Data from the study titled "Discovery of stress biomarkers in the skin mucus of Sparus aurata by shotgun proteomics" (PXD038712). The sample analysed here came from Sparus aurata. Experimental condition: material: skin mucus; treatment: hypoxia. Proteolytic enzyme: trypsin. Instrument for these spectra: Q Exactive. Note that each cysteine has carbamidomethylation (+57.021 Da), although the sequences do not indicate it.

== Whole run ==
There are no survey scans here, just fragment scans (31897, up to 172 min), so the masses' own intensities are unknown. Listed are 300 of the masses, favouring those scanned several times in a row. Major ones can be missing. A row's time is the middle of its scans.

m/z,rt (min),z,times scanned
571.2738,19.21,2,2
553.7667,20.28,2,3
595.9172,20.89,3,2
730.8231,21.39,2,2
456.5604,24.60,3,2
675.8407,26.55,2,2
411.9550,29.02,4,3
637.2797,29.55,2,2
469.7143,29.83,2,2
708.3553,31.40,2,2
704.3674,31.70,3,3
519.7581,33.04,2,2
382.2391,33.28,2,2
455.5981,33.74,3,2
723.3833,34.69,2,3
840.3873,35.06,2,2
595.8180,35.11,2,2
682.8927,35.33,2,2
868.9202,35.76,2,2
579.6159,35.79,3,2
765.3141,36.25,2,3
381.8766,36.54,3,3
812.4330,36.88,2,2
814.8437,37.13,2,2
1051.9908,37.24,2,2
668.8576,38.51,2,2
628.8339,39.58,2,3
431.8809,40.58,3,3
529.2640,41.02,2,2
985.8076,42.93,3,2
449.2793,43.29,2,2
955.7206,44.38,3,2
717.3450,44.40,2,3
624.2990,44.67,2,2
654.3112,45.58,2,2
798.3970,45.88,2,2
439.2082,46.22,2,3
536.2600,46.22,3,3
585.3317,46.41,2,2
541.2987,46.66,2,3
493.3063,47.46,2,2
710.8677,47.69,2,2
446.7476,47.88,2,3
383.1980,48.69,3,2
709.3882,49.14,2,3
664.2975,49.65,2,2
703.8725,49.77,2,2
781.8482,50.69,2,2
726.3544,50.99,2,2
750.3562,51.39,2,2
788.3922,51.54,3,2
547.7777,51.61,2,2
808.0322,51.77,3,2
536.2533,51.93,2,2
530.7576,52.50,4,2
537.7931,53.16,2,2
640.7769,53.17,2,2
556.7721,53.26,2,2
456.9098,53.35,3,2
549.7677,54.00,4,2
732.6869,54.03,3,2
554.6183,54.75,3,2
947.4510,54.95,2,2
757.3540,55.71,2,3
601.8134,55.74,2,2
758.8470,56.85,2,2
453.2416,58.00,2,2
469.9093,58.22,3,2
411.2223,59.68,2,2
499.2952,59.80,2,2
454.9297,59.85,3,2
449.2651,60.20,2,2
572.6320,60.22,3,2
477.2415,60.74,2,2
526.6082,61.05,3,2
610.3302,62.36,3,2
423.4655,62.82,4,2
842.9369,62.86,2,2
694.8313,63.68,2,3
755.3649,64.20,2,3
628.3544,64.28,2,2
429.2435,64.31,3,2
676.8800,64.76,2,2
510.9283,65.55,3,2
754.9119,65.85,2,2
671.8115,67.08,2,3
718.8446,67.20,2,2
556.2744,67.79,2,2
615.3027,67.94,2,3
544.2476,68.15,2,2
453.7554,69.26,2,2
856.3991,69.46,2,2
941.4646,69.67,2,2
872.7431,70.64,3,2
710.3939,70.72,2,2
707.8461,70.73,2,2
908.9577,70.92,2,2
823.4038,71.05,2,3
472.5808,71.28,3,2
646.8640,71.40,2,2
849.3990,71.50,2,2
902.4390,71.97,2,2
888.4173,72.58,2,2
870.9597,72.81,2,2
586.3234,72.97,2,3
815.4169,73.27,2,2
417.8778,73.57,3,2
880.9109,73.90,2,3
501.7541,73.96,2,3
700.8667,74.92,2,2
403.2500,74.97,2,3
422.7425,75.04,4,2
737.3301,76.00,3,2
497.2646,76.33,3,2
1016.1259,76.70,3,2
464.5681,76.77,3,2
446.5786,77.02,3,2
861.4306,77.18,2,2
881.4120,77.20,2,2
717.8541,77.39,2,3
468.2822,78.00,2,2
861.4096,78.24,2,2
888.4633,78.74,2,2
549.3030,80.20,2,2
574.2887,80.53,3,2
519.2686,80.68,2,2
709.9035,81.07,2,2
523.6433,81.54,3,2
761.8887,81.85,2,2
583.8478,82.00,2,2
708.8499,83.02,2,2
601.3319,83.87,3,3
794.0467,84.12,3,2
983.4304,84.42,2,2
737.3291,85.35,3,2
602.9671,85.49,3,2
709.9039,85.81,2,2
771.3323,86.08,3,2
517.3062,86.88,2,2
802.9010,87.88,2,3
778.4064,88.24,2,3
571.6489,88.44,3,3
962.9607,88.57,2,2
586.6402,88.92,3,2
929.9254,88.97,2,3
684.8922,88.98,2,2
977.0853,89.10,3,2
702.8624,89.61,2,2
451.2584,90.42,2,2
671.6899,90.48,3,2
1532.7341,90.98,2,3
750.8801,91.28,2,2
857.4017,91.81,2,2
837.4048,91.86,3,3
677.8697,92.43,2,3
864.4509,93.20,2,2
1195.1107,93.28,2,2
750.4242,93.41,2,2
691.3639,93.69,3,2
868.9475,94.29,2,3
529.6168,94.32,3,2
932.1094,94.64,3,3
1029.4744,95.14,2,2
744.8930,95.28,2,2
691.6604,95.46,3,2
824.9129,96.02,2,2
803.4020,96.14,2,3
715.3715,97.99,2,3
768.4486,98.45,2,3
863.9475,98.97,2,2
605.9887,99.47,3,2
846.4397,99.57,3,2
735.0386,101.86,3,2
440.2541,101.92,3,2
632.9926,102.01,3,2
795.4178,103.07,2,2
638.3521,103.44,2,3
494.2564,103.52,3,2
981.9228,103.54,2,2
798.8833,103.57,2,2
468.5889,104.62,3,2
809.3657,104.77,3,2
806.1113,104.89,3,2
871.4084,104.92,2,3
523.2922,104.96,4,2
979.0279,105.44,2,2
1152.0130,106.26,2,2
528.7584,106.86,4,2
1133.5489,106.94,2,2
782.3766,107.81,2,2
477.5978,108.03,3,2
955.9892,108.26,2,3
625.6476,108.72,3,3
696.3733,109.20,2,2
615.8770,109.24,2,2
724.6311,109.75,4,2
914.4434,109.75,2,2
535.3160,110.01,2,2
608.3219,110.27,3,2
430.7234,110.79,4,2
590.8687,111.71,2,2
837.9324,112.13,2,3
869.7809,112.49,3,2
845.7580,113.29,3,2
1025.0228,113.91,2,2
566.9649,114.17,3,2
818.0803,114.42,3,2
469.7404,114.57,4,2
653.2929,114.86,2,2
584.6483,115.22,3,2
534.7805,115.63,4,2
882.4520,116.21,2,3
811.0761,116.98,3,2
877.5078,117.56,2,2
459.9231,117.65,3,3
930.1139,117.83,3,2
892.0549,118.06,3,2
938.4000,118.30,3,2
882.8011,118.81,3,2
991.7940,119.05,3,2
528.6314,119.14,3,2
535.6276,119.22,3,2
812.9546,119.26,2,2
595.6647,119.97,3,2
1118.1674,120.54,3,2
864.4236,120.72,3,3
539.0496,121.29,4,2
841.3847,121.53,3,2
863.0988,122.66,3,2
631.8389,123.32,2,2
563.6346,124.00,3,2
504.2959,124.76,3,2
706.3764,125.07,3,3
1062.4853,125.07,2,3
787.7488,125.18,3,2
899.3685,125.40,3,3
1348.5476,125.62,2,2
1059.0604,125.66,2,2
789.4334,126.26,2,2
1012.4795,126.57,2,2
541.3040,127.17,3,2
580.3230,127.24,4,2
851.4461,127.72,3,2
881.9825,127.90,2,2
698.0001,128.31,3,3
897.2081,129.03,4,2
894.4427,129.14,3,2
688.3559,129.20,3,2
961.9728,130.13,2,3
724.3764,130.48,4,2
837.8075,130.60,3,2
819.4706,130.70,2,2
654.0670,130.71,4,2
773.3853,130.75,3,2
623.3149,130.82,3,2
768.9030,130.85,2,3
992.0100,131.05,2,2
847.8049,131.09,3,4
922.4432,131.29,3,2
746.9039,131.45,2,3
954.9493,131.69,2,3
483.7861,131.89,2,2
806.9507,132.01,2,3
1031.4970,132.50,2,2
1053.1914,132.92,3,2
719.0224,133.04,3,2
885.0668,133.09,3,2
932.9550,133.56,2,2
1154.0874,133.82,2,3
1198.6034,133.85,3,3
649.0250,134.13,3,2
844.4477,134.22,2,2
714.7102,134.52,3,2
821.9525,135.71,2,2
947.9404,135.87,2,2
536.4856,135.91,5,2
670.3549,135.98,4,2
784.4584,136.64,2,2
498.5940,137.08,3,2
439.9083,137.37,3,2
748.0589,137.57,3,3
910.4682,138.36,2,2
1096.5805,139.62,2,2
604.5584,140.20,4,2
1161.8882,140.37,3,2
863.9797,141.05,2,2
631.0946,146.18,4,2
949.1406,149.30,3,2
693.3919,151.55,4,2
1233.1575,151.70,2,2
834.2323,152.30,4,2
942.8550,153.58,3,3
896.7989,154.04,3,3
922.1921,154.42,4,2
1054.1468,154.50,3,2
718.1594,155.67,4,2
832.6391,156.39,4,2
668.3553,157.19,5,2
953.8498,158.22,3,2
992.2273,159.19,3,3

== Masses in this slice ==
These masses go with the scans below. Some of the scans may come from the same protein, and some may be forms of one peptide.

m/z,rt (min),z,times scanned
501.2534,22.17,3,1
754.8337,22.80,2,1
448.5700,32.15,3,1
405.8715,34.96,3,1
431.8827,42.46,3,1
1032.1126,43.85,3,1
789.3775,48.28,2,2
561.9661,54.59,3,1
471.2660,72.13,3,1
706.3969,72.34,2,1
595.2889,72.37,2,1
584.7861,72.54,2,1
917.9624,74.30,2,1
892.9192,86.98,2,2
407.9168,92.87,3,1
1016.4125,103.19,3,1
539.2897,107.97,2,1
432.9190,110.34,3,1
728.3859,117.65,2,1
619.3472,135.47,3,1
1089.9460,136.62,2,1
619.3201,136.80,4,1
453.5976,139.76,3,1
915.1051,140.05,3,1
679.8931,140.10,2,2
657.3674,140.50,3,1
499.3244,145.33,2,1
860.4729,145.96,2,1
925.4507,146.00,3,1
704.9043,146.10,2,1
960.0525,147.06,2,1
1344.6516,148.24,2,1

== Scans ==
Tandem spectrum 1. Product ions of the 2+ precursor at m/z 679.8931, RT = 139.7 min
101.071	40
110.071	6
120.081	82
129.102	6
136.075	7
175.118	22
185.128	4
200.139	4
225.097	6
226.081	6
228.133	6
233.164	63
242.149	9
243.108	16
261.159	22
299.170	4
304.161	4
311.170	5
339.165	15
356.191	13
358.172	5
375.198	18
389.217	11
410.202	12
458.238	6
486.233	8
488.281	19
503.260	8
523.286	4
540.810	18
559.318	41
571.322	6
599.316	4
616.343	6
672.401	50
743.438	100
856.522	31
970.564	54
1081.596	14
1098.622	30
Rank 1: FLQNLALALAER
Assignment confidence: 99%
From: Alpha-2 globin (Q19LH2)
Matched peaks: 101.071 [imm(Q)]; 120.081 [imm(F)]; 175.118 [y_1]; 185.128 [internal LA]; 200.139 [internal NL-CO]; 228.133 [internal NL]; 233.164 [a_2]; 242.149 [internal LQ]; 243.108 [internal QN]; 261.159 [b_2]; 299.170 [internal NLA]; 304.161 [y_2]; 356.191 [internal LQN]; 358.172 [y_3-NH3]; 375.198 [y_3]; 389.217 [b_3]; 486.233 [b_4-NH3]; 488.281 [y_4]; 503.260 [b_4]; 540.810 [y_10-H2O^2]; 559.318 [y_5]; 599.316 [b_5-NH3]; 616.343 [b_5]; 672.401 [y_6]; 743.438 [y_7]; 856.522 [y_8]; 970.564 [y_9]; 1081.596 [y_10-NH3]; 1098.622 [y_10]

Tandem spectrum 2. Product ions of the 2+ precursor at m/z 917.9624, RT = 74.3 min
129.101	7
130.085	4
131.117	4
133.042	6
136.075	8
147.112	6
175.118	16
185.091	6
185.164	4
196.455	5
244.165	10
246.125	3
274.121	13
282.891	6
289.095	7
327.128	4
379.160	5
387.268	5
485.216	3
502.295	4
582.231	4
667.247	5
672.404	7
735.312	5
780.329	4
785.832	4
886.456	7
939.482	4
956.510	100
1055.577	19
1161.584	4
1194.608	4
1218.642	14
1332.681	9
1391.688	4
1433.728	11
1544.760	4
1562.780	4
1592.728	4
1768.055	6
Rank 1: ICQTNYVPTQQDVLR
Assignment confidence: 99%
From: a variant or close relative of Adenylate cyclase-inhibiting G alpha protein (LOC115586757, A0A671XR47)
Matched peaks: 133.042 [imm(C(cam))]; 136.075 [imm(Y)]; 175.118 [y_1]; 246.125 [a_2]; 274.121 [b_2]; 289.095 [internal CQ]; 379.160 [internal TNY]; 387.268 [y_3]; 485.216 [b_4-H2O]; 502.295 [y_4]; 780.329 [b_6]; 939.482 [y_8-NH3]; 956.510 [y_8]; 1055.577 [y_9]; 1218.642 [y_10]; 1332.681 [y_11]; 1433.728 [y_12]; 1544.760 [y_13-NH3]

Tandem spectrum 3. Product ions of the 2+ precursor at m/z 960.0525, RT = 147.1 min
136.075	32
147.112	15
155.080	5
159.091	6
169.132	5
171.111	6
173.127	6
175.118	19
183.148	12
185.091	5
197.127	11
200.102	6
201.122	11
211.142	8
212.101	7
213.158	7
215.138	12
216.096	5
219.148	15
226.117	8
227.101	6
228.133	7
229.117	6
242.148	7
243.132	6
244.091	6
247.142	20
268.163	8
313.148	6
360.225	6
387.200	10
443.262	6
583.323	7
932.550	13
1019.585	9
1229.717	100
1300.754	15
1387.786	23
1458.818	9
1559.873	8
Rank 1: FVLTASAPISPTVLSFLR
Assignment confidence: 99%
From: Long-chain-fatty-acid--CoA ligase (acsl2, A0A671VFU4)
Matched peaks: 173.127 [internal IS-CO]; 175.118 [y_1]; 183.148 [internal PI-CO]; 185.091 [internal SP]; 197.127 [internal LT-H2O]; 201.122 [internal IS]; 211.142 [internal PI]; 213.158 [internal VL]; 215.138 [internal LT]; 219.148 [a_2]; 247.142 [b_2]; 360.225 [b_3]; 443.262 [b_4-H2O]; 932.550 [y_8]; 1019.585 [y_9]; 1229.717 [y_11]; 1300.754 [y_12]; 1387.786 [y_13]; 1458.818 [y_14]; 1559.873 [y_15]

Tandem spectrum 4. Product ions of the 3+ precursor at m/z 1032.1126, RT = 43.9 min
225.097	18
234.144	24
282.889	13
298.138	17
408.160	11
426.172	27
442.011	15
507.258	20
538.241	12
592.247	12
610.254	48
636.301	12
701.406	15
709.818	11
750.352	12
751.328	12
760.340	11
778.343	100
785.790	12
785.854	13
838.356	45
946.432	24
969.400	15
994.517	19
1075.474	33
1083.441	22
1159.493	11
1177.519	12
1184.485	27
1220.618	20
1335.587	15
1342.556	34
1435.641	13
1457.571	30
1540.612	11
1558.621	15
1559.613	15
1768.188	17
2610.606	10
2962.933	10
Rank 1: HSSNPSPAPAETGTTTTDGTTNMSDECLSK
Assignment confidence: 99%
From: Rho GTPase activating protein 27, like (arhgap27l, A0A671WHQ9)
Matched peaks: 225.097 [b_2]; 234.144 [y_2]; 298.138 [internal PAE]; 408.160 [b_4-H2O]; 426.172 [b_4]; 507.258 [y_4]; 538.241 [b_11^2]; 592.247 [b_6-H2O]; 610.254 [b_6]; 636.301 [y_5]; 750.352 [a_8]; 751.328 [y_6]; 760.340 [b_8-H2O]; 778.343 [b_8]; 838.356 [y_7]; 946.432 [b_10]; 969.400 [y_8]; 1075.474 [b_11]; 1083.441 [y_9]; 1159.493 [b_12-NH3]; 1184.485 [y_10]; 1342.556 [y_12]; 1435.641 [b_15]; 1457.571 [y_13]; 1540.612 [y_14-H2O]; 1558.621 [y_14]; 1559.613 [y_14 iso1]

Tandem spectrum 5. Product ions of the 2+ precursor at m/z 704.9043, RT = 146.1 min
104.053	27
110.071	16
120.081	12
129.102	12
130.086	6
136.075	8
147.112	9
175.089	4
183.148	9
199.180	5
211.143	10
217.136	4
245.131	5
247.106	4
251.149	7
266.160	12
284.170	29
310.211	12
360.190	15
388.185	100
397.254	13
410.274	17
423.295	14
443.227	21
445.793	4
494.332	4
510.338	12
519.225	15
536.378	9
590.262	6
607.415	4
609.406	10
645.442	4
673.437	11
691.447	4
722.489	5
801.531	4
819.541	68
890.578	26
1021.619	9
Rank 1: (pyro)-QYLMAPLVLLHK
Assignment confidence: 99%
From: Arachidonate 12-lipoxygenase, 12R-type-like (LOC115592157, A0A671WZH0)
Matched peaks: 104.053 [imm(M)]; 110.071 [imm(H)]; 129.102 [y_1-H2O]; 130.086 [y_1-NH3]; 136.075 [imm(Y)]; 147.112 [y_1]; 183.148 [internal PL-CO]; 211.143 [internal PL]; 217.136 [internal LM-CO]; 245.131 [internal LM]; 247.106 [a_2]; 251.149 [internal LH]; 266.160 [y_2-H2O]; 284.170 [y_2]; 310.211 [internal PLV]; 360.190 [a_3]; 388.185 [b_3]; 397.254 [y_3]; 410.274 [y_7^2]; 423.295 [internal PLVL]; 445.793 [y_8^2]; 510.338 [y_4]; 519.225 [b_4]; 536.378 [internal PLVLL]; 590.262 [b_5]; 609.406 [y_5]; 673.437 [internal PLVLLH]; 722.489 [y_6]; 819.541 [y_7]; 890.578 [y_8]; 1021.619 [y_9]

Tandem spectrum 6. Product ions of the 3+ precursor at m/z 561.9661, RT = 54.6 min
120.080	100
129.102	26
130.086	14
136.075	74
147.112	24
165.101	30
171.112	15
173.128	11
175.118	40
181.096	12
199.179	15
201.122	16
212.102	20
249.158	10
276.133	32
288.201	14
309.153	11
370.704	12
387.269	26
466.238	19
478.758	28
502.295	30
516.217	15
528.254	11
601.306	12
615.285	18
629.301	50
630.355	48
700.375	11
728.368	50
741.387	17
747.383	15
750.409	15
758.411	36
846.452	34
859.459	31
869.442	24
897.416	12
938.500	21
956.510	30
Rank 1: ISHGAYVPTQQDVLR
Assignment confidence: 99%
From: Adenylate cyclase-inhibiting G alpha protein (LOC115586757, A0A671XR47)
Matched peaks: 136.075 [imm(Y)]; 173.128 [a_2]; 175.118 [y_1]; 201.122 [b_2]; 288.201 [y_2]; 370.704 [y_6-H2O^2]; 387.269 [y_3]; 466.238 [b_5]; 478.758 [y_8^2]; 502.295 [y_4]; 601.306 [y_10-NH3^2]; 629.301 [b_6]; 630.355 [y_5]; 700.375 [a_7]; 728.368 [b_7]; 741.387 [y_6-NH3]; 758.411 [y_6]; 859.459 [y_7]; 938.500 [y_8-H2O]; 956.510 [y_8]

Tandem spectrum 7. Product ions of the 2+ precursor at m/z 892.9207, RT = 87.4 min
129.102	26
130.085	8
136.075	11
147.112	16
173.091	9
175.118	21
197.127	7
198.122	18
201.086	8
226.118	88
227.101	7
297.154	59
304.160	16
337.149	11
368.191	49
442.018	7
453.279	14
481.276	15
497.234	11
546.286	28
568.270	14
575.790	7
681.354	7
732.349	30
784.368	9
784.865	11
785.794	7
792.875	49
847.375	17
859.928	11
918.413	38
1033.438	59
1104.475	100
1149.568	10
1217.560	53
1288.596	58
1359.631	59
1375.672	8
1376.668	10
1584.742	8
Rank 1: AEPQAALADADADLEER
Assignment confidence: 99%
From: Charged multivesicular body protein 2A (CHMP2A, A0A671WM56)
Matched peaks: 173.091 [a_2]; 175.118 [y_1]; 198.122 [internal PQ-CO]; 201.086 [b_2]; 226.118 [internal PQ]; 227.101 [internal EP]; 297.154 [internal PQA]; 304.160 [y_2]; 368.191 [internal PQAA]; 481.276 [internal PQAAL]; 497.234 [b_5]; 546.286 [y_4]; 568.270 [b_6]; 681.354 [b_7]; 732.349 [y_6]; 784.368 [y_15-NH3^2]; 784.865 [y_15-NH3^2 iso1]; 792.875 [y_15^2]; 847.375 [y_7]; 918.413 [y_8]; 1033.438 [y_9]; 1104.475 [y_10]; 1217.560 [y_11]; 1288.596 [y_12]; 1359.631 [y_13]; 1584.742 [y_15]

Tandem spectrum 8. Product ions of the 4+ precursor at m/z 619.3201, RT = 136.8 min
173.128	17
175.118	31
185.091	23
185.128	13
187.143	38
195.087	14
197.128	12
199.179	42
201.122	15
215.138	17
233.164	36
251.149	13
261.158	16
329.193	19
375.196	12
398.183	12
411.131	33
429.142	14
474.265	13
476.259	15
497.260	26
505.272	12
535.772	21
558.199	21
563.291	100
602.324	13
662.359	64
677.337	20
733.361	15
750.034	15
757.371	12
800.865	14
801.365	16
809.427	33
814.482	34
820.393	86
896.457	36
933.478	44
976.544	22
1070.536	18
Rank 1: LIHGLKDEDVPWHISMQVAER isolated at M+1
Assignment confidence: 90%
Matched peaks: 175.118 [y_1]; 199.179 [a_2]; 375.196 [y_3]; 474.265 [y_4]; 535.772 [y_9^2]; 602.324 [y_5]; 677.337 [y_11^2]; 733.361 [y_6]; 820.393 [y_7]; 933.478 [y_8]; 1070.536 [y_9]

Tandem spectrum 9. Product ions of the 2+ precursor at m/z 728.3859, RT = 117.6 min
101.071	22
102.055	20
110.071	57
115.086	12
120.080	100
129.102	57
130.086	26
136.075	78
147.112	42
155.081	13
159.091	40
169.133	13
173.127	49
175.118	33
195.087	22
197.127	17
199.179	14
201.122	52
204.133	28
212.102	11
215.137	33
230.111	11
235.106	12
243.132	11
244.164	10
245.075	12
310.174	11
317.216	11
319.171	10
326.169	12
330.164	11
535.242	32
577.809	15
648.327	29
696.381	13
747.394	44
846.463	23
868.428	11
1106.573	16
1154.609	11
Rank 1: HGSVIM(ox)AAVGEAIGK
Assignment confidence: 90%
From: Alpha-2 globin (Q19LH2)
Matched peaks: 102.055 [imm(E)]; 110.071 [imm(H)]; 129.102 [y_1-H2O]; 130.086 [y_1-NH3]; 147.112 [y_1]; 195.087 [b_2]; 204.133 [y_2]; 317.216 [y_3]; 696.381 [p-CH4SO^2]

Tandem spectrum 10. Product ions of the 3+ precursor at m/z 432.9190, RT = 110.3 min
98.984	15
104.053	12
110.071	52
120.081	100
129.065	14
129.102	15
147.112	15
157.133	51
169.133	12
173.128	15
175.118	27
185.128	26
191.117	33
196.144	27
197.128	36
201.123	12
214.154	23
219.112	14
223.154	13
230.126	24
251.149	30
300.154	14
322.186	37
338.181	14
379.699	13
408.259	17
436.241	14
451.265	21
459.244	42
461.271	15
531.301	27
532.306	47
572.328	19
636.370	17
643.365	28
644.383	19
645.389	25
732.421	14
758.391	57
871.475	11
Rank 1: QILAIDALHFR
Assignment confidence: 99%
From: poly(ADP-ribose) glycohydrolase (pargl, A0A671YJW5)
Matched peaks: 110.071 [imm(H)]; 120.081 [imm(F)]; 157.133 [internal LA-CO]; 175.118 [y_1]; 185.128 [internal LA]; 214.154 [a_2]; 223.154 [internal LH-CO]; 230.126 [y_3^2]; 251.149 [internal LH]; 300.154 [internal AID]; 322.186 [y_2]; 379.699 [y_6^2]; 408.259 [b_4-H2O]; 436.241 [y_7^2]; 459.244 [y_3]; 572.328 [y_4]; 636.370 [b_6-H2O]; 643.365 [y_5]; 758.391 [y_6]; 871.475 [y_7]

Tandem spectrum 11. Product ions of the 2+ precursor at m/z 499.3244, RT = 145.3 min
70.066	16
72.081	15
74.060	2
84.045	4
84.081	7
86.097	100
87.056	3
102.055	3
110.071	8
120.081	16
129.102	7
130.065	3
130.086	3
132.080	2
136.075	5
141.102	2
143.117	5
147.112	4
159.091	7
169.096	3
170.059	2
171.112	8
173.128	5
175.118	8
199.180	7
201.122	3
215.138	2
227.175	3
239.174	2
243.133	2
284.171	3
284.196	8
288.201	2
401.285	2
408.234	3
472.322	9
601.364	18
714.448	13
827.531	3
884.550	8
Rank 1: LGLLEALLR
Assignment confidence: 99%
From: THO complex subunit 2 (THOC2, A0A671YRM5)
Matched peaks: 84.045 [imm(E-H2O)]; 86.097 [imm(L/I)]; 102.055 [imm(E)]; 143.117 [a_2]; 171.112 [b_2]; 175.118 [y_1]; 199.180 [internal LL-CO]; 215.138 [internal LE-CO]; 227.175 [internal LL]; 243.133 [internal LE]; 284.196 [b_3]; 288.201 [y_2]; 401.285 [y_3]; 472.322 [y_4]; 601.364 [y_5]; 714.448 [y_6]; 827.531 [y_7]; 884.550 [y_8]

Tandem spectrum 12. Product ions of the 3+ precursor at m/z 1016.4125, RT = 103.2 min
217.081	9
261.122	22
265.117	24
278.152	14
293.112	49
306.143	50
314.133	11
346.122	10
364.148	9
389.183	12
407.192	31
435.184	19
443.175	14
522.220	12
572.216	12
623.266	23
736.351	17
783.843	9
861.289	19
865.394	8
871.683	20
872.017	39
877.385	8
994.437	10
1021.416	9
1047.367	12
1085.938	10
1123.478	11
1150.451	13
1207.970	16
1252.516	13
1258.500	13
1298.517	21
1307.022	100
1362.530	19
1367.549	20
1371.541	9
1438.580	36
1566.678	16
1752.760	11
Rank 1: AAYEPTDEECEWKADEEEELTDEMK
Assignment confidence: 99%
From: a variant or close relative of Nucleosome assembly protein 1-like 1 (NAP1L1, A0A671YLG1)
Matched peaks: 217.081 [internal TD]; 265.117 [internal YE-CO]; 278.152 [y_2]; 293.112 [internal YE]; 306.143 [b_3]; 314.133 [internal PTD]; 346.122 [internal TDE]; 364.148 [internal AYE]; 389.183 [y_3-H2O]; 407.192 [y_3]; 435.184 [b_4]; 443.175 [internal EPTD]; 522.220 [y_4]; 572.216 [internal PTDEE]; 623.266 [y_5]; 736.351 [y_6]; 783.843 [y_13^2]; 865.394 [y_7]; 994.437 [y_8]; 1021.416 [y_16^2]; 1085.938 [y_17^2]; 1123.478 [y_9]; 1150.451 [y_18^2]; 1207.970 [y_19^2]; 1252.516 [y_10]; 1258.500 [y_20^2]; 1298.517 [y_21-NH3^2]; 1307.022 [y_21^2]; 1362.530 [y_22-H2O^2]; 1367.549 [y_11]; 1371.541 [y_22^2]; 1438.580 [y_12]; 1566.678 [y_13]; 1752.760 [y_14]

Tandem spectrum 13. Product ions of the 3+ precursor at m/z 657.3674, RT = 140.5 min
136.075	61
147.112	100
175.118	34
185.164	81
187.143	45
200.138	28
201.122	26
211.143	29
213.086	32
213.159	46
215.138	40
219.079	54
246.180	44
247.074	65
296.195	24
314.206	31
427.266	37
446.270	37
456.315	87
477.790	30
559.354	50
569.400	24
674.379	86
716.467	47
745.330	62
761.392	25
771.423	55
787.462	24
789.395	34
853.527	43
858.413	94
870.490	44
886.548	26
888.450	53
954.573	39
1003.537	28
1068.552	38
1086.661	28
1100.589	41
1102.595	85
Rank 1: KLDVSIDVPDTLDLSALR
Assignment confidence: 90%
From: Ubiquitin carboxyl-terminal hydrolase (USP5, A0A671YFJ7)
Matched peaks: 175.118 [y_1]; 446.270 [y_4]; 559.354 [y_5]; 674.379 [y_6]; 771.423 [b_7]; 787.462 [y_7]; 870.490 [b_8]; 1003.537 [y_9]; 1100.589 [y_10]

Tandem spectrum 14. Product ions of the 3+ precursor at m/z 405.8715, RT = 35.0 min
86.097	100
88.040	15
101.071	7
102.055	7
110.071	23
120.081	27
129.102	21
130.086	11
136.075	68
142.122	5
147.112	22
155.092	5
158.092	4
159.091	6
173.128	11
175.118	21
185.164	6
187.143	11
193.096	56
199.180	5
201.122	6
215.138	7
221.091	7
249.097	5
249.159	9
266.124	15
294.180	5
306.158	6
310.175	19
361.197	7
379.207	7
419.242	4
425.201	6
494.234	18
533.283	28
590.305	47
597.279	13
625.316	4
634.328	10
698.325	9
Rank 1: HQLDPSIDYK
Assignment confidence: 99%
From: POF1B helix-loop-helix domain-containing protein (pof1b, A0A671VT07)
Matched peaks: 86.097 [imm(L/I)]; 88.040 [imm(D)]; 101.071 [imm(Q)]; 110.071 [imm(H)]; 129.102 [y_1-H2O]; 130.086 [y_1-NH3]; 136.075 [imm(Y)]; 147.112 [y_1]; 173.128 [internal SI-CO]; 201.122 [internal SI]; 249.097 [b_2-NH3]; 266.124 [b_2]; 310.175 [y_2]; 361.197 [b_3-H2O]; 379.207 [b_3]; 425.201 [y_3]; 494.234 [b_4]; 625.316 [y_5]

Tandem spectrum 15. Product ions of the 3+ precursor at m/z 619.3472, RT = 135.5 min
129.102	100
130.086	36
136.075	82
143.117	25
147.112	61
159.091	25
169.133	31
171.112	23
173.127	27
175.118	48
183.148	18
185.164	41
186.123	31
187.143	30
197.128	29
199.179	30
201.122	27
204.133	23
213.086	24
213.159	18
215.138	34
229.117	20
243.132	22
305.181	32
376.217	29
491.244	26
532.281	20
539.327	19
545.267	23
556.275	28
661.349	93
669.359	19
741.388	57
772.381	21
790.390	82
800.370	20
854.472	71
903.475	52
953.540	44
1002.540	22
Rank 1: GKPDFPVIVIEGLDATGK
Assignment confidence: 90%
From: UMP-CMP kinase 2, mitochondrial (CMPK2, A0A671YWW9)
Matched peaks: 129.102 [y_1-H2O]; 130.086 [y_1-NH3]; 143.117 [internal GL-CO]; 147.112 [y_1]; 169.133 [internal PV-CO]; 171.112 [internal GL]; 185.164 [internal VI-CO]; 186.123 [b_2]; 197.128 [internal PV]; 201.122 [internal LD-CO]; 204.133 [y_2]; 213.086 [internal PD]; 213.159 [internal VI]; 215.138 [internal IE-CO]; 229.117 [internal LD]; 243.132 [internal IE]; 305.181 [y_3]; 376.217 [y_4]; 491.244 [y_5]; 545.267 [b_5]; 556.275 [internal PDFPV]; 661.349 [y_7]; 669.359 [internal PDFPVI]; 741.388 [b_7]; 772.381 [y_8-H2O]; 790.390 [y_8]; 854.472 [b_8]; 903.475 [y_9]; 953.540 [b_9]; 1002.540 [y_10]

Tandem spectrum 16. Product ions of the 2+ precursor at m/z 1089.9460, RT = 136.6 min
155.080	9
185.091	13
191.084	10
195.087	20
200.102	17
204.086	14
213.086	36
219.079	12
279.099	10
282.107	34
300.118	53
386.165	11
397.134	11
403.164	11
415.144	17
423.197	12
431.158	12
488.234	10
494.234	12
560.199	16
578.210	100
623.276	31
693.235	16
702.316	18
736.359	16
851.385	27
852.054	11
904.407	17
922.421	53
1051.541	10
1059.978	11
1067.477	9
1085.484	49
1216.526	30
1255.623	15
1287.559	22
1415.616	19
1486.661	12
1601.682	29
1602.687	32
Rank 1: GHLDAELDAYMAQADPDSME
Assignment confidence: 90%
From: Chromatin target of PRMT1a (CHTOP, A0A671WD16)
Matched peaks: 185.091 [internal DP-CO]; 191.084 [internal SM-CO]; 195.087 [b_2]; 200.102 [internal AQ]; 213.086 [internal DP]; 219.079 [internal SM]; 279.099 [y_2]; 282.107 [internal PDS-H2O]; 300.118 [internal PDS]; 386.165 [internal AQAD]; 415.144 [internal DPDS]; 423.197 [b_4]; 431.158 [internal PDSM]; 494.234 [b_5]; 560.199 [y_5-H2O]; 578.210 [y_5]; 623.276 [b_6]; 693.235 [y_6]; 736.359 [b_7]; 851.385 [b_8]; 904.407 [b_9-H2O]; 922.421 [b_9]; 1067.477 [b_10-H2O]; 1085.484 [b_10]; 1216.526 [b_11]; 1287.559 [b_12]; 1415.616 [b_13]; 1486.661 [b_14]; 1601.682 [b_15]; 1602.687 [b_15 iso1]

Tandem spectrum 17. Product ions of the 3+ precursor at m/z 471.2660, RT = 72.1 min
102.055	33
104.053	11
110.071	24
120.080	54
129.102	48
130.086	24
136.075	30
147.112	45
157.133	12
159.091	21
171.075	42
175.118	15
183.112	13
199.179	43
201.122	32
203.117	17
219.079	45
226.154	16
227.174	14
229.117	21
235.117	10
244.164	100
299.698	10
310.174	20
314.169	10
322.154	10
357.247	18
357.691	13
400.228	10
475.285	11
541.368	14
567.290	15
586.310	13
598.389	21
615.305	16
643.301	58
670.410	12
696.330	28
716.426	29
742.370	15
Rank 1: VEREEVEALLPK
Assignment confidence: 99%
From: POF1B helix-loop-helix domain-containing protein (pof1b, A0A671VT07)
Matched peaks: 102.055 [imm(E)]; 129.102 [y_1-H2O]; 130.086 [y_1-NH3]; 147.112 [y_1]; 201.122 [a_2]; 226.154 [y_2-H2O]; 229.117 [b_2]; 244.164 [y_2]; 314.169 [internal EAL]; 322.154 [b_5^2]; 357.247 [y_3]; 541.368 [y_5]; 615.305 [a_5]; 643.301 [b_5]; 670.410 [y_6]; 742.370 [b_6]

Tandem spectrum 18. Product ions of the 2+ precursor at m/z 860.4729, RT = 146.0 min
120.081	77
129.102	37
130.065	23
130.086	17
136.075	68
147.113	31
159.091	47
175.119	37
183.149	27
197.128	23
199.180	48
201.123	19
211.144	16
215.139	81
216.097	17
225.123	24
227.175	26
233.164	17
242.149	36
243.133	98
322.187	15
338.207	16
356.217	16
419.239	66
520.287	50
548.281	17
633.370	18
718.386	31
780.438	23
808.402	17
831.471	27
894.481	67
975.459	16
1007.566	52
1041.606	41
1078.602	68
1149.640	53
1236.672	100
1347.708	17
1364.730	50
Rank 1: ELIQSAAINFLTPFR
Assignment confidence: 99%
From: Endophilin-B1 (SH3GLB1, A0A671UJG0)
Matched peaks: 120.081 [imm(F)]; 175.119 [y_1]; 215.139 [a_2]; 216.097 [internal QS]; 225.123 [b_2-H2O]; 242.149 [internal IQ]; 243.133 [b_2]; 322.187 [y_2]; 338.207 [b_3-H2O]; 356.217 [b_3]; 419.239 [y_3]; 520.287 [y_4]; 633.370 [y_5]; 780.438 [y_6]; 894.481 [y_7]; 1007.566 [y_8]; 1078.602 [y_9]; 1149.640 [y_10]; 1236.672 [y_11]; 1347.708 [y_12-NH3]; 1364.730 [y_12]
Likely also present: LIVEDDSLNHEYLPILGLPEFR/3 at m/z 861.46, with 227.175 [b_2]; 548.281 [y_4]; 718.386 [y_6]; 831.471 [y_7]; 1041.606 [y_9]

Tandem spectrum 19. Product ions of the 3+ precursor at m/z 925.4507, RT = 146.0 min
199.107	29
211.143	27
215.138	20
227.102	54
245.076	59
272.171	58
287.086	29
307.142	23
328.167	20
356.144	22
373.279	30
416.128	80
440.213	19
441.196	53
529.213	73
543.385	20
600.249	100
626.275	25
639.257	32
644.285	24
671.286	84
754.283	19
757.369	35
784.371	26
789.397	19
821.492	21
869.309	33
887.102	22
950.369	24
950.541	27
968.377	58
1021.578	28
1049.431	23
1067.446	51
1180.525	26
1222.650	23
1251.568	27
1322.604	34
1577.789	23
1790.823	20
Rank 1: ELSQADLPEVDPEENSAEFMGILIK
Assignment confidence: 90%
From: Exocyst complex component Sec8 (EXOC4, A0A671Z1S1)
Matched peaks: 215.138 [a_2]; 356.144 [internal PEE]; 373.279 [y_3]; 440.213 [b_4-H2O]; 441.196 [b_4-NH3]; 543.385 [y_5]; 626.275 [b_6-H2O]; 644.285 [b_6]; 757.369 [b_7]; 789.397 [y_14^2]; 821.492 [y_7]; 950.541 [y_8]; 1021.578 [y_9]; 1180.525 [b_11-NH3]; 1222.650 [y_11]; 1577.789 [y_14]

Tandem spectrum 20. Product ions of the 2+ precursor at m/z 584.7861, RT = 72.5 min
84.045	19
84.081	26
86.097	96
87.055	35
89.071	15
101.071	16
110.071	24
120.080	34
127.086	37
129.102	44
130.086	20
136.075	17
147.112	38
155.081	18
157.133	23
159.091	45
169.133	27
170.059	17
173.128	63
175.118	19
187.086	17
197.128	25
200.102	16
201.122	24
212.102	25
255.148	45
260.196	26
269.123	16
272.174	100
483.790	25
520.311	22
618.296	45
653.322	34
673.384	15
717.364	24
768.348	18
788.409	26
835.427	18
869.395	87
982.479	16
Rank 1: WITDSEVYR
Assignment confidence: 99%
From: Arachidonate 12-lipoxygenase, 12R-type-like (LOC115592157, A0A671WZH0)
Matched peaks: 84.045 [imm(E-H2O)]; 86.097 [imm(L/I)]; 136.075 [imm(Y)]; 159.091 [imm(W)]; 175.118 [y_1]; 272.174 [a_2]; 653.322 [y_5]; 768.348 [y_6]; 869.395 [y_7]; 982.479 [y_8]

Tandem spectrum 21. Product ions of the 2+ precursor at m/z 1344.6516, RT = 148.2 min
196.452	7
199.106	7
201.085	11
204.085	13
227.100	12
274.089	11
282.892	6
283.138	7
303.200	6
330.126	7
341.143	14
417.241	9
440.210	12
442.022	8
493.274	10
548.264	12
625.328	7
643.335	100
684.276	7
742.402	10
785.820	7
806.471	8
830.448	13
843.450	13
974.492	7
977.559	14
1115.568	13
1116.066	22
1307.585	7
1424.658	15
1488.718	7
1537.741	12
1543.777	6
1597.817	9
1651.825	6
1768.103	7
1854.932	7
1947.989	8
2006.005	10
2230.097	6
Rank 1: AEEEPGAGPLSLLSDTFMTVPENVGK
Assignment confidence: 99%
From: Protein transport protein sec16 (SEC16A, A0A671XI42)
Matched peaks: 199.106 [internal EP-CO]; 201.085 [b_2]; 227.100 [internal EP]; 283.138 [internal PGAG]; 303.200 [y_3]; 330.126 [b_3]; 341.143 [internal PEN]; 417.241 [y_4]; 440.210 [internal VPEN]; 493.274 [internal PGAGPL]; 625.328 [y_6-H2O]; 643.335 [y_6]; 684.276 [b_7]; 742.402 [y_7]; 843.450 [y_8]; 974.492 [y_9]; 1115.568 [y_22^2]; 1116.066 [y_22^2 iso1]; 1424.658 [y_13]; 1537.741 [y_14]; 1947.989 [y_18]

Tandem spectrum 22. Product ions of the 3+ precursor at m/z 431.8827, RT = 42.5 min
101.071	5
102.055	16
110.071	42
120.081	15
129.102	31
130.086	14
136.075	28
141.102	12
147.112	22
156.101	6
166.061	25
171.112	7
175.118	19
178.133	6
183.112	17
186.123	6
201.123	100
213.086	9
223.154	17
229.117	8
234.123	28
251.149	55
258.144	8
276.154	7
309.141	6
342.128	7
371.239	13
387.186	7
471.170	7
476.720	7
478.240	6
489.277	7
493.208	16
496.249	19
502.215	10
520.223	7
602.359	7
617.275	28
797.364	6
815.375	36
Rank 1: DLLHPTPDEEK
Assignment confidence: 99%
From: 40S ribosomal protein S27 (rps27.2, A0A671WDT8)
Matched peaks: 102.055 [imm(E)]; 110.071 [imm(H)]; 129.102 [y_1-H2O]; 130.086 [y_1-NH3]; 147.112 [y_1]; 201.123 [a_2]; 213.086 [internal PD]; 223.154 [internal LH-CO]; 229.117 [b_2]; 251.149 [internal LH]; 258.144 [y_2-H2O]; 276.154 [y_2]; 309.141 [y_5^2]; 342.128 [internal PDE]; 387.186 [y_3-H2O]; 471.170 [internal PDEE]; 476.720 [y_8^2]; 502.215 [y_4-H2O]; 520.223 [y_4]; 617.275 [y_5]; 797.364 [y_7-H2O]; 815.375 [y_7]

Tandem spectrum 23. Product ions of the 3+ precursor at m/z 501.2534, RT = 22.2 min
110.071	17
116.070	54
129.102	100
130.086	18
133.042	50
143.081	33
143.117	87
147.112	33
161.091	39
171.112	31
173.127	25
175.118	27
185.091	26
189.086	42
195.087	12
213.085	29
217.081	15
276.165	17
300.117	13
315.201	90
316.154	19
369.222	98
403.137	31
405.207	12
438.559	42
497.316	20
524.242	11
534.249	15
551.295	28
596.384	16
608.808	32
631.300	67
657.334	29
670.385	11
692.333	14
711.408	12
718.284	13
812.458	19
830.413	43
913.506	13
Rank 1: STPDSTTTDVKPPR
Assignment confidence: 99%
From: NAD-dependent protein deacylase sirtuin-6 (SIRT6, A0A1P7XN08)
Matched peaks: 161.091 [a_2]; 175.118 [y_1]; 189.086 [b_2]; 300.117 [internal PDS]; 369.222 [y_3]; 438.559 [y_12^3]; 497.316 [y_4]; 551.295 [y_10^2]; 596.384 [y_5]; 608.808 [y_11^2]; 657.334 [y_12^2]; 711.408 [y_6]; 812.458 [y_7]; 913.506 [y_8]

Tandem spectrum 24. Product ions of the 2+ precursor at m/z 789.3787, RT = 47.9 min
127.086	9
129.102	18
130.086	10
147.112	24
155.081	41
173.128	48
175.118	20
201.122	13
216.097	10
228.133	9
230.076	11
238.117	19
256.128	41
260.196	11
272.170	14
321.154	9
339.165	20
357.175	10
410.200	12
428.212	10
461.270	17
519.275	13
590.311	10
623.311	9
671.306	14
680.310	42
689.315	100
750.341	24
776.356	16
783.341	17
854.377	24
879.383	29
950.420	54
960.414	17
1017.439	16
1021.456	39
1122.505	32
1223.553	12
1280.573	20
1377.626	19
Rank 1: SLPGTTAAECESNLK
Assignment confidence: 99%
From: Eukaryotic translation initiation factor 4E family member 3 (EIF4E3, A0A671XNK0)
Matched peaks: 127.086 [internal PG-CO]; 129.102 [y_1-H2O]; 130.086 [y_1-NH3]; 147.112 [y_1]; 155.081 [internal PG]; 173.128 [a_2]; 201.122 [b_2]; 228.133 [internal NL]; 238.117 [internal PGT-H2O]; 256.128 [internal PGT]; 260.196 [y_2]; 357.175 [internal PGTT]; 428.212 [internal PGTTA]; 461.270 [y_4]; 590.311 [y_5]; 680.310 [y_13-H2O^2]; 689.315 [y_13^2]; 750.341 [y_6]; 879.383 [y_7]; 950.420 [y_8]; 1021.456 [y_9]; 1122.505 [y_10]; 1223.553 [y_11]; 1280.573 [y_12]; 1377.626 [y_13]

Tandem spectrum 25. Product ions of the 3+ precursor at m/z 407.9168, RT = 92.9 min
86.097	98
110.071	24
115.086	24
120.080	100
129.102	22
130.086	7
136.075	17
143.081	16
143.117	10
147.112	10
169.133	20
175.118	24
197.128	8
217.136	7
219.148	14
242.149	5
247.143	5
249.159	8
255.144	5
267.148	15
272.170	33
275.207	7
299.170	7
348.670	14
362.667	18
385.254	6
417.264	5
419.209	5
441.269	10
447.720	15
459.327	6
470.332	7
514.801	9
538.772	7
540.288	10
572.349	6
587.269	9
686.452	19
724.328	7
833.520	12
Rank 1: AAVFFGGLAIKK
Assignment confidence: 99%
From: RNA helicase (DDX39A, A0A671YEA2)
Matched peaks: 86.097 [imm(L/I)]; 115.086 [a_2]; 120.080 [imm(F)]; 129.102 [y_1-H2O]; 130.086 [y_1-NH3]; 143.081 [b_2]; 147.112 [y_1]; 219.148 [internal VF-CO]; 242.149 [b_3]; 247.143 [internal VF]; 275.207 [y_2]; 299.170 [internal GGLA]; 417.264 [y_8^2]; 459.327 [y_4]; 686.452 [y_7]; 833.520 [y_8]

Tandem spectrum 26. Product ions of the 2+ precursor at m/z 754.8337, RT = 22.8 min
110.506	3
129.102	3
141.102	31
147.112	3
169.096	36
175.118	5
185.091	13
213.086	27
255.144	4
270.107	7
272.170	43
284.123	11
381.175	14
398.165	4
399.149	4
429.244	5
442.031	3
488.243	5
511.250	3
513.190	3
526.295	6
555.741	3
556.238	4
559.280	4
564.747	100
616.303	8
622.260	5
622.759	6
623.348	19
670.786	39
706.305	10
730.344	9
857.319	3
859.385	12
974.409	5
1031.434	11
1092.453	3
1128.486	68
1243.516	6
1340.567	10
Rank 1: PAPDPGDENGASEPR
Assignment confidence: 99%
From: Ubiquitin carboxyl-terminal hydrolase (USP5, A0A671YFJ7)
Matched peaks: 141.102 [a_2]; 169.096 [b_2]; 175.118 [y_1]; 185.091 [internal PD-CO]; 213.086 [internal PD]; 255.144 [y_2-NH3]; 270.107 [internal DPG]; 272.170 [y_2]; 284.123 [internal APD]; 381.175 [b_4]; 399.149 [internal PGDE]; 488.243 [y_4]; 513.190 [internal PGDEN]; 555.741 [y_11-H2O^2]; 556.238 [y_11-NH3^2]; 559.280 [y_5]; 564.747 [y_11^2]; 616.303 [y_6]; 622.260 [y_12^2]; 622.759 [y_12^2 iso1]; 670.786 [y_13^2]; 706.305 [y_14^2]; 730.344 [y_7]; 859.385 [y_8]; 974.409 [y_9]; 1031.434 [y_10]; 1128.486 [y_11]; 1243.516 [y_12]; 1340.567 [y_13]

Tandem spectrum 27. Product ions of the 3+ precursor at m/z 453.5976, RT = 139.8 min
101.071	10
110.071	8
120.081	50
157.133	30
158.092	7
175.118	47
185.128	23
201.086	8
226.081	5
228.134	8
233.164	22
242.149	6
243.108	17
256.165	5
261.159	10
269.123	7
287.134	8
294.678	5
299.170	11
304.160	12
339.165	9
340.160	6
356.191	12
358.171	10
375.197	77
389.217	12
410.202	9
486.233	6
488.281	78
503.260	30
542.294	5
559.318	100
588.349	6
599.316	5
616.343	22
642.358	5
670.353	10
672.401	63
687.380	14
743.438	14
The same neutral mass as scan 1, at another charge and at about the same time. Recurring here: that scan's b_5, y_1, y_2, y_3, y_4, y_5, y_6 and y_7.
Rank 1: FLQNLALALAER
Assignment confidence: 99%
From: Alpha-2 globin (Q19LH2)
Matched peaks: 101.071 [imm(Q)]; 120.081 [imm(F)]; 157.133 [internal LA-CO]; 158.092 [y_1-NH3]; 175.118 [y_1]; 185.128 [internal LA]; 201.086 [internal AE]; 228.134 [internal NL]; 233.164 [a_2]; 242.149 [internal LQ]; 243.108 [internal QN]; 256.165 [internal ALA]; 261.159 [b_2]; 287.134 [y_2-NH3]; 299.170 [internal NLA]; 304.160 [y_2]; 356.191 [internal LQN]; 358.171 [y_3-NH3]; 375.197 [y_3]; 389.217 [b_3]; 486.233 [b_4-NH3]; 488.281 [y_4]; 503.260 [b_4]; 542.294 [y_5-NH3]; 559.318 [y_5]; 588.349 [a_5]; 599.316 [b_5-NH3]; 616.343 [b_5]; 670.353 [b_6-NH3]; 672.401 [y_6]; 687.380 [b_6]; 743.438 [y_7]

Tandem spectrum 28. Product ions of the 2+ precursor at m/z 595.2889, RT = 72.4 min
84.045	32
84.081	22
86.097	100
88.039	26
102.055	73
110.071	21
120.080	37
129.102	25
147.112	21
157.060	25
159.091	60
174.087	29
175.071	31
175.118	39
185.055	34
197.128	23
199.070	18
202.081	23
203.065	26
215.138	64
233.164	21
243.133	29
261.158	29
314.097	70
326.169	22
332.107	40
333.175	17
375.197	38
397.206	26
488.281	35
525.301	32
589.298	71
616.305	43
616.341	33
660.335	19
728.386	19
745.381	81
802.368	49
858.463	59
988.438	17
Rank 1: DSELEQLAER
Assignment confidence: 99%
From: non-specific serine/threonine protein kinase (TP53RK, A0A671YH52)
Matched peaks: 84.045 [imm(E-H2O)]; 86.097 [imm(L/I)]; 88.039 [a_1]; 102.055 [imm(E)]; 175.071 [a_2]; 175.118 [y_1]; 185.055 [b_2-H2O]; 203.065 [b_2]; 215.138 [internal EL-CO]; 243.133 [internal EL]; 314.097 [b_3-H2O]; 332.107 [b_3]; 375.197 [y_3]; 488.281 [y_4]; 616.341 [y_5]; 745.381 [y_6]; 858.463 [y_7]

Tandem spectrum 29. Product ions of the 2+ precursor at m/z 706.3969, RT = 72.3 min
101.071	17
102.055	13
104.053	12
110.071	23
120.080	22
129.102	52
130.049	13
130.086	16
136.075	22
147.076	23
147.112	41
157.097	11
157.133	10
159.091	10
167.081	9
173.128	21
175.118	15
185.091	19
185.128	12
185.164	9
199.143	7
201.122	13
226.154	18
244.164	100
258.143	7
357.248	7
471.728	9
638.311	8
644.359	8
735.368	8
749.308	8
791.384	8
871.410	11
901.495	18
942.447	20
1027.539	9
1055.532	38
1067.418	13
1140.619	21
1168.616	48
Same neutral mass as scan 17, at another charge and at about the same time. The peaks in common include scan 17's y_1, y_2 and y_3.
Rank 1: VEREEVEALLPK
Assignment confidence: 90%
From: POF1B helix-loop-helix domain-containing protein (pof1b, A0A671VT07)
Matched peaks: 102.055 [imm(E)]; 129.102 [y_1-H2O]; 130.086 [y_1-NH3]; 147.112 [y_1]; 157.133 [internal AL-CO]; 185.128 [internal AL]; 201.122 [a_2]; 226.154 [y_2-H2O]; 244.164 [y_2]; 357.248 [y_3]; 471.728 [b_8^2]; 871.410 [b_7]; 942.447 [b_8]; 1027.539 [a_9]; 1055.532 [b_9]; 1140.619 [a_10]; 1168.616 [b_10]

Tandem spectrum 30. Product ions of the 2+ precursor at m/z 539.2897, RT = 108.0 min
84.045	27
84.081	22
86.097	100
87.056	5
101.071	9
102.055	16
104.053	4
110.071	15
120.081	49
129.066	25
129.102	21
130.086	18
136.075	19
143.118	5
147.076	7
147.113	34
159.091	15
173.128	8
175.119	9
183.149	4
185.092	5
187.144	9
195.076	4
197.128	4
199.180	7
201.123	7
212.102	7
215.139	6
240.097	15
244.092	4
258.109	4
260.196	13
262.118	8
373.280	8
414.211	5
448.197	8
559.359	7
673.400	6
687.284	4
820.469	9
Rank 1: EQFNWLIK
Assignment confidence: 99%
From: Prolyl endopeptidase (PREP, A0A671WEK2)
Matched peaks: 84.045 [imm(E-H2O)]; 84.081 [imm(K-NH3)]; 86.097 [imm(L/I)]; 87.056 [imm(N)]; 101.071 [imm(Q)]; 102.055 [a_1]; 120.081 [imm(F)]; 129.102 [y_1-H2O]; 130.086 [y_1-NH3]; 147.113 [y_1]; 159.091 [imm(W)]; 240.097 [b_2-H2O]; 258.109 [b_2]; 260.196 [y_2]; 262.118 [internal FN]; 373.280 [y_3]; 414.211 [internal NWL]; 448.197 [internal FNW]; 559.359 [y_4]; 673.400 [y_5]; 687.284 [b_5-H2O]; 820.469 [y_6]

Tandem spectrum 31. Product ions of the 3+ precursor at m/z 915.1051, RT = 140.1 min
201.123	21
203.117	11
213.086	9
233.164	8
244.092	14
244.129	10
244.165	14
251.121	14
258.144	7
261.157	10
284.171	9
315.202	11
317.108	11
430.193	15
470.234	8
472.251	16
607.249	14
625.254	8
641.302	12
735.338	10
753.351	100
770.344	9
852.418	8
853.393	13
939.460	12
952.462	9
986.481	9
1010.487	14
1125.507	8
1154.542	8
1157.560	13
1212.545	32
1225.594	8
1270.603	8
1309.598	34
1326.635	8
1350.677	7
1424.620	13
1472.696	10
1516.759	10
Rank 1: no peptide assigned
A peptide near this m/z would explain some peaks: FMQDPMEVFVDDETK/2 at m/z 915.90, with 853.393 [y_7]; 952.462 [y_8]; 1212.545 [y_10]; 1309.598 [y_11]; 1424.620 [y_12]

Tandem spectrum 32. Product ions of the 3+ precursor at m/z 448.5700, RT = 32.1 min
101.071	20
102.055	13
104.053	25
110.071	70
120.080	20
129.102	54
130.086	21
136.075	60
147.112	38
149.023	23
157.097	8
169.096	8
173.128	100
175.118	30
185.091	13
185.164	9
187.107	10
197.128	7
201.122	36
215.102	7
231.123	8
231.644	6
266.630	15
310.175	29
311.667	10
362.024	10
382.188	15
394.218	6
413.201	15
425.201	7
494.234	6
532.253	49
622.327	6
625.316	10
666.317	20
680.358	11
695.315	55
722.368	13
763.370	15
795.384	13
Against scan 14, the neutral mass is about 128.10 Da heavier. Shared peaks include scan 14's y_1, y_2, y_3 and y_5. Shifted by that mass: that scan's b_2 to 394.218 (b_3 here), b_4 to 622.327 (b_5 here).
Rank 1: KHQLDPSIDYK
Assignment confidence: 99%
From: POF1B helix-loop-helix domain-containing protein (pof1b, A0A671VT07)
Matched peaks: 101.071 [imm(Q)]; 110.071 [imm(H)]; 129.102 [y_1-H2O]; 130.086 [y_1-NH3]; 136.075 [imm(Y)]; 147.112 [y_1]; 310.175 [y_2]; 311.667 [b_5^2]; 394.218 [b_3]; 413.201 [internal LDPS]; 425.201 [y_3]; 494.234 [internal HQLD]; 622.327 [b_5]; 625.316 [y_5]; 722.368 [y_6]

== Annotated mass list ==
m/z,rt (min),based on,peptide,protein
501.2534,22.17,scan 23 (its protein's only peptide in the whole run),STPDSTTTDVKPPR,SIRT6 (rests on one peptide)
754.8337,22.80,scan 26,PAPDPGDENGASEPR,USP5
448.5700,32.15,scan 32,KHQLDPSIDYK,pof1b
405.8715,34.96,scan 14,HQLDPSIDYK,pof1b
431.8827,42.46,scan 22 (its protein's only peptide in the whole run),DLLHPTPDEEK,rps27.2 (rests on one peptide)
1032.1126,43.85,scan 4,HSSNPSPAPAETGTTTTDGTTNMSDECLSK,arhgap27l
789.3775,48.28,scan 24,SLPGTTAAECESNLK,EIF4E3
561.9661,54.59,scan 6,ISHGAYVPTQQDVLR,Adenylate cyclase-inhibiting G alpha protein (A0A671XR47)
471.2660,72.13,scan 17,VEREEVEALLPK,pof1b
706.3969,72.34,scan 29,VEREEVEALLPK,pof1b
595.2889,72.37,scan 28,DSELEQLAER,TP53RK
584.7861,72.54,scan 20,WITDSEVYR,"Arachidonate 12-lipoxygenase, 12R-type-like (A0A671WZH0)"
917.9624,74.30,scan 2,ICQTNYVPTQQDVLR,a variant or close relative of Adenylate cyclase-inhibiting G alpha protein (A0A671XR47)
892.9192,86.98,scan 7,AEPQAALADADADLEER,CHMP2A
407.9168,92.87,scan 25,AAVFFGGLAIKK,DDX39A
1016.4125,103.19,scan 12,AAYEPTDEECEWKADEEEELTDEMK,a variant or close relative of NAP1L1
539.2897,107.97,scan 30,EQFNWLIK,PREP
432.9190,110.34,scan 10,QILAIDALHFR,pargl
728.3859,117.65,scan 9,HGSVIM(ox)AAVGEAIGK,Alpha-2 globin (Q19LH2)
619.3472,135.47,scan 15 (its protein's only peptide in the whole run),GKPDFPVIVIEGLDATGK,CMPK2 (rests on one peptide)
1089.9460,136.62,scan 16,GHLDAELDAYMAQADPDSME,CHTOP
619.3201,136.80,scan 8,LIHGLKDEDVPWHISMQVAER isolated at M+1,-
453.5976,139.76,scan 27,FLQNLALALAER,Alpha-2 globin (Q19LH2)
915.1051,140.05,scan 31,unlabelled,-
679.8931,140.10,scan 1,FLQNLALALAER,Alpha-2 globin (Q19LH2)
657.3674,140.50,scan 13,KLDVSIDVPDTLDLSALR,USP5
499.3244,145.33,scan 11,LGLLEALLR,THOC2
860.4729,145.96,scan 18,ELIQSAAINFLTPFR,SH3GLB1
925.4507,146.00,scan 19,ELSQADLPEVDPEENSAEFMGILIK,EXOC4
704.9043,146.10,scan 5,(pyro)-QYLMAPLVLLHK,"Arachidonate 12-lipoxygenase, 12R-type-like (A0A671WZH0)"
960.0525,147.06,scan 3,FVLTASAPISPTVLSFLR,acsl2
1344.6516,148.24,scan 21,AEEEPGAGPLSLLSDTFMTVPENVGK,SEC16A

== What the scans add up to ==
- Scans 1, 9 and 27: 2 peptides of Alpha-2 globin (Q19LH2). These scans cover residues 60-74 and 130-141 of its 143 residues.
- Scans 2 and 6: 2 peptides of Adenylate cyclase-inhibiting G alpha protein (LOC115586757, A0A671XR47) or of its close relatives.
- Scans 5 and 20: 2 peptides of Arachidonate 12-lipoxygenase, 12R-type-like (LOC115592157, A0A671WZH0). These scans cover residues 106-114 and 303-314 of its 670 residues.
- Scans 13 and 26: 2 peptides of Ubiquitin carboxyl-terminal hydrolase (USP5, A0A671YFJ7). These scans cover residues 389-403 and 579-596 of its 847 residues.
- Scans 14, 17, 29 and 32: 3 peptides of POF1B helix-loop-helix domain-containing protein (pof1b, A0A671VT07). These scans cover residues 35-57 of its 348 residues.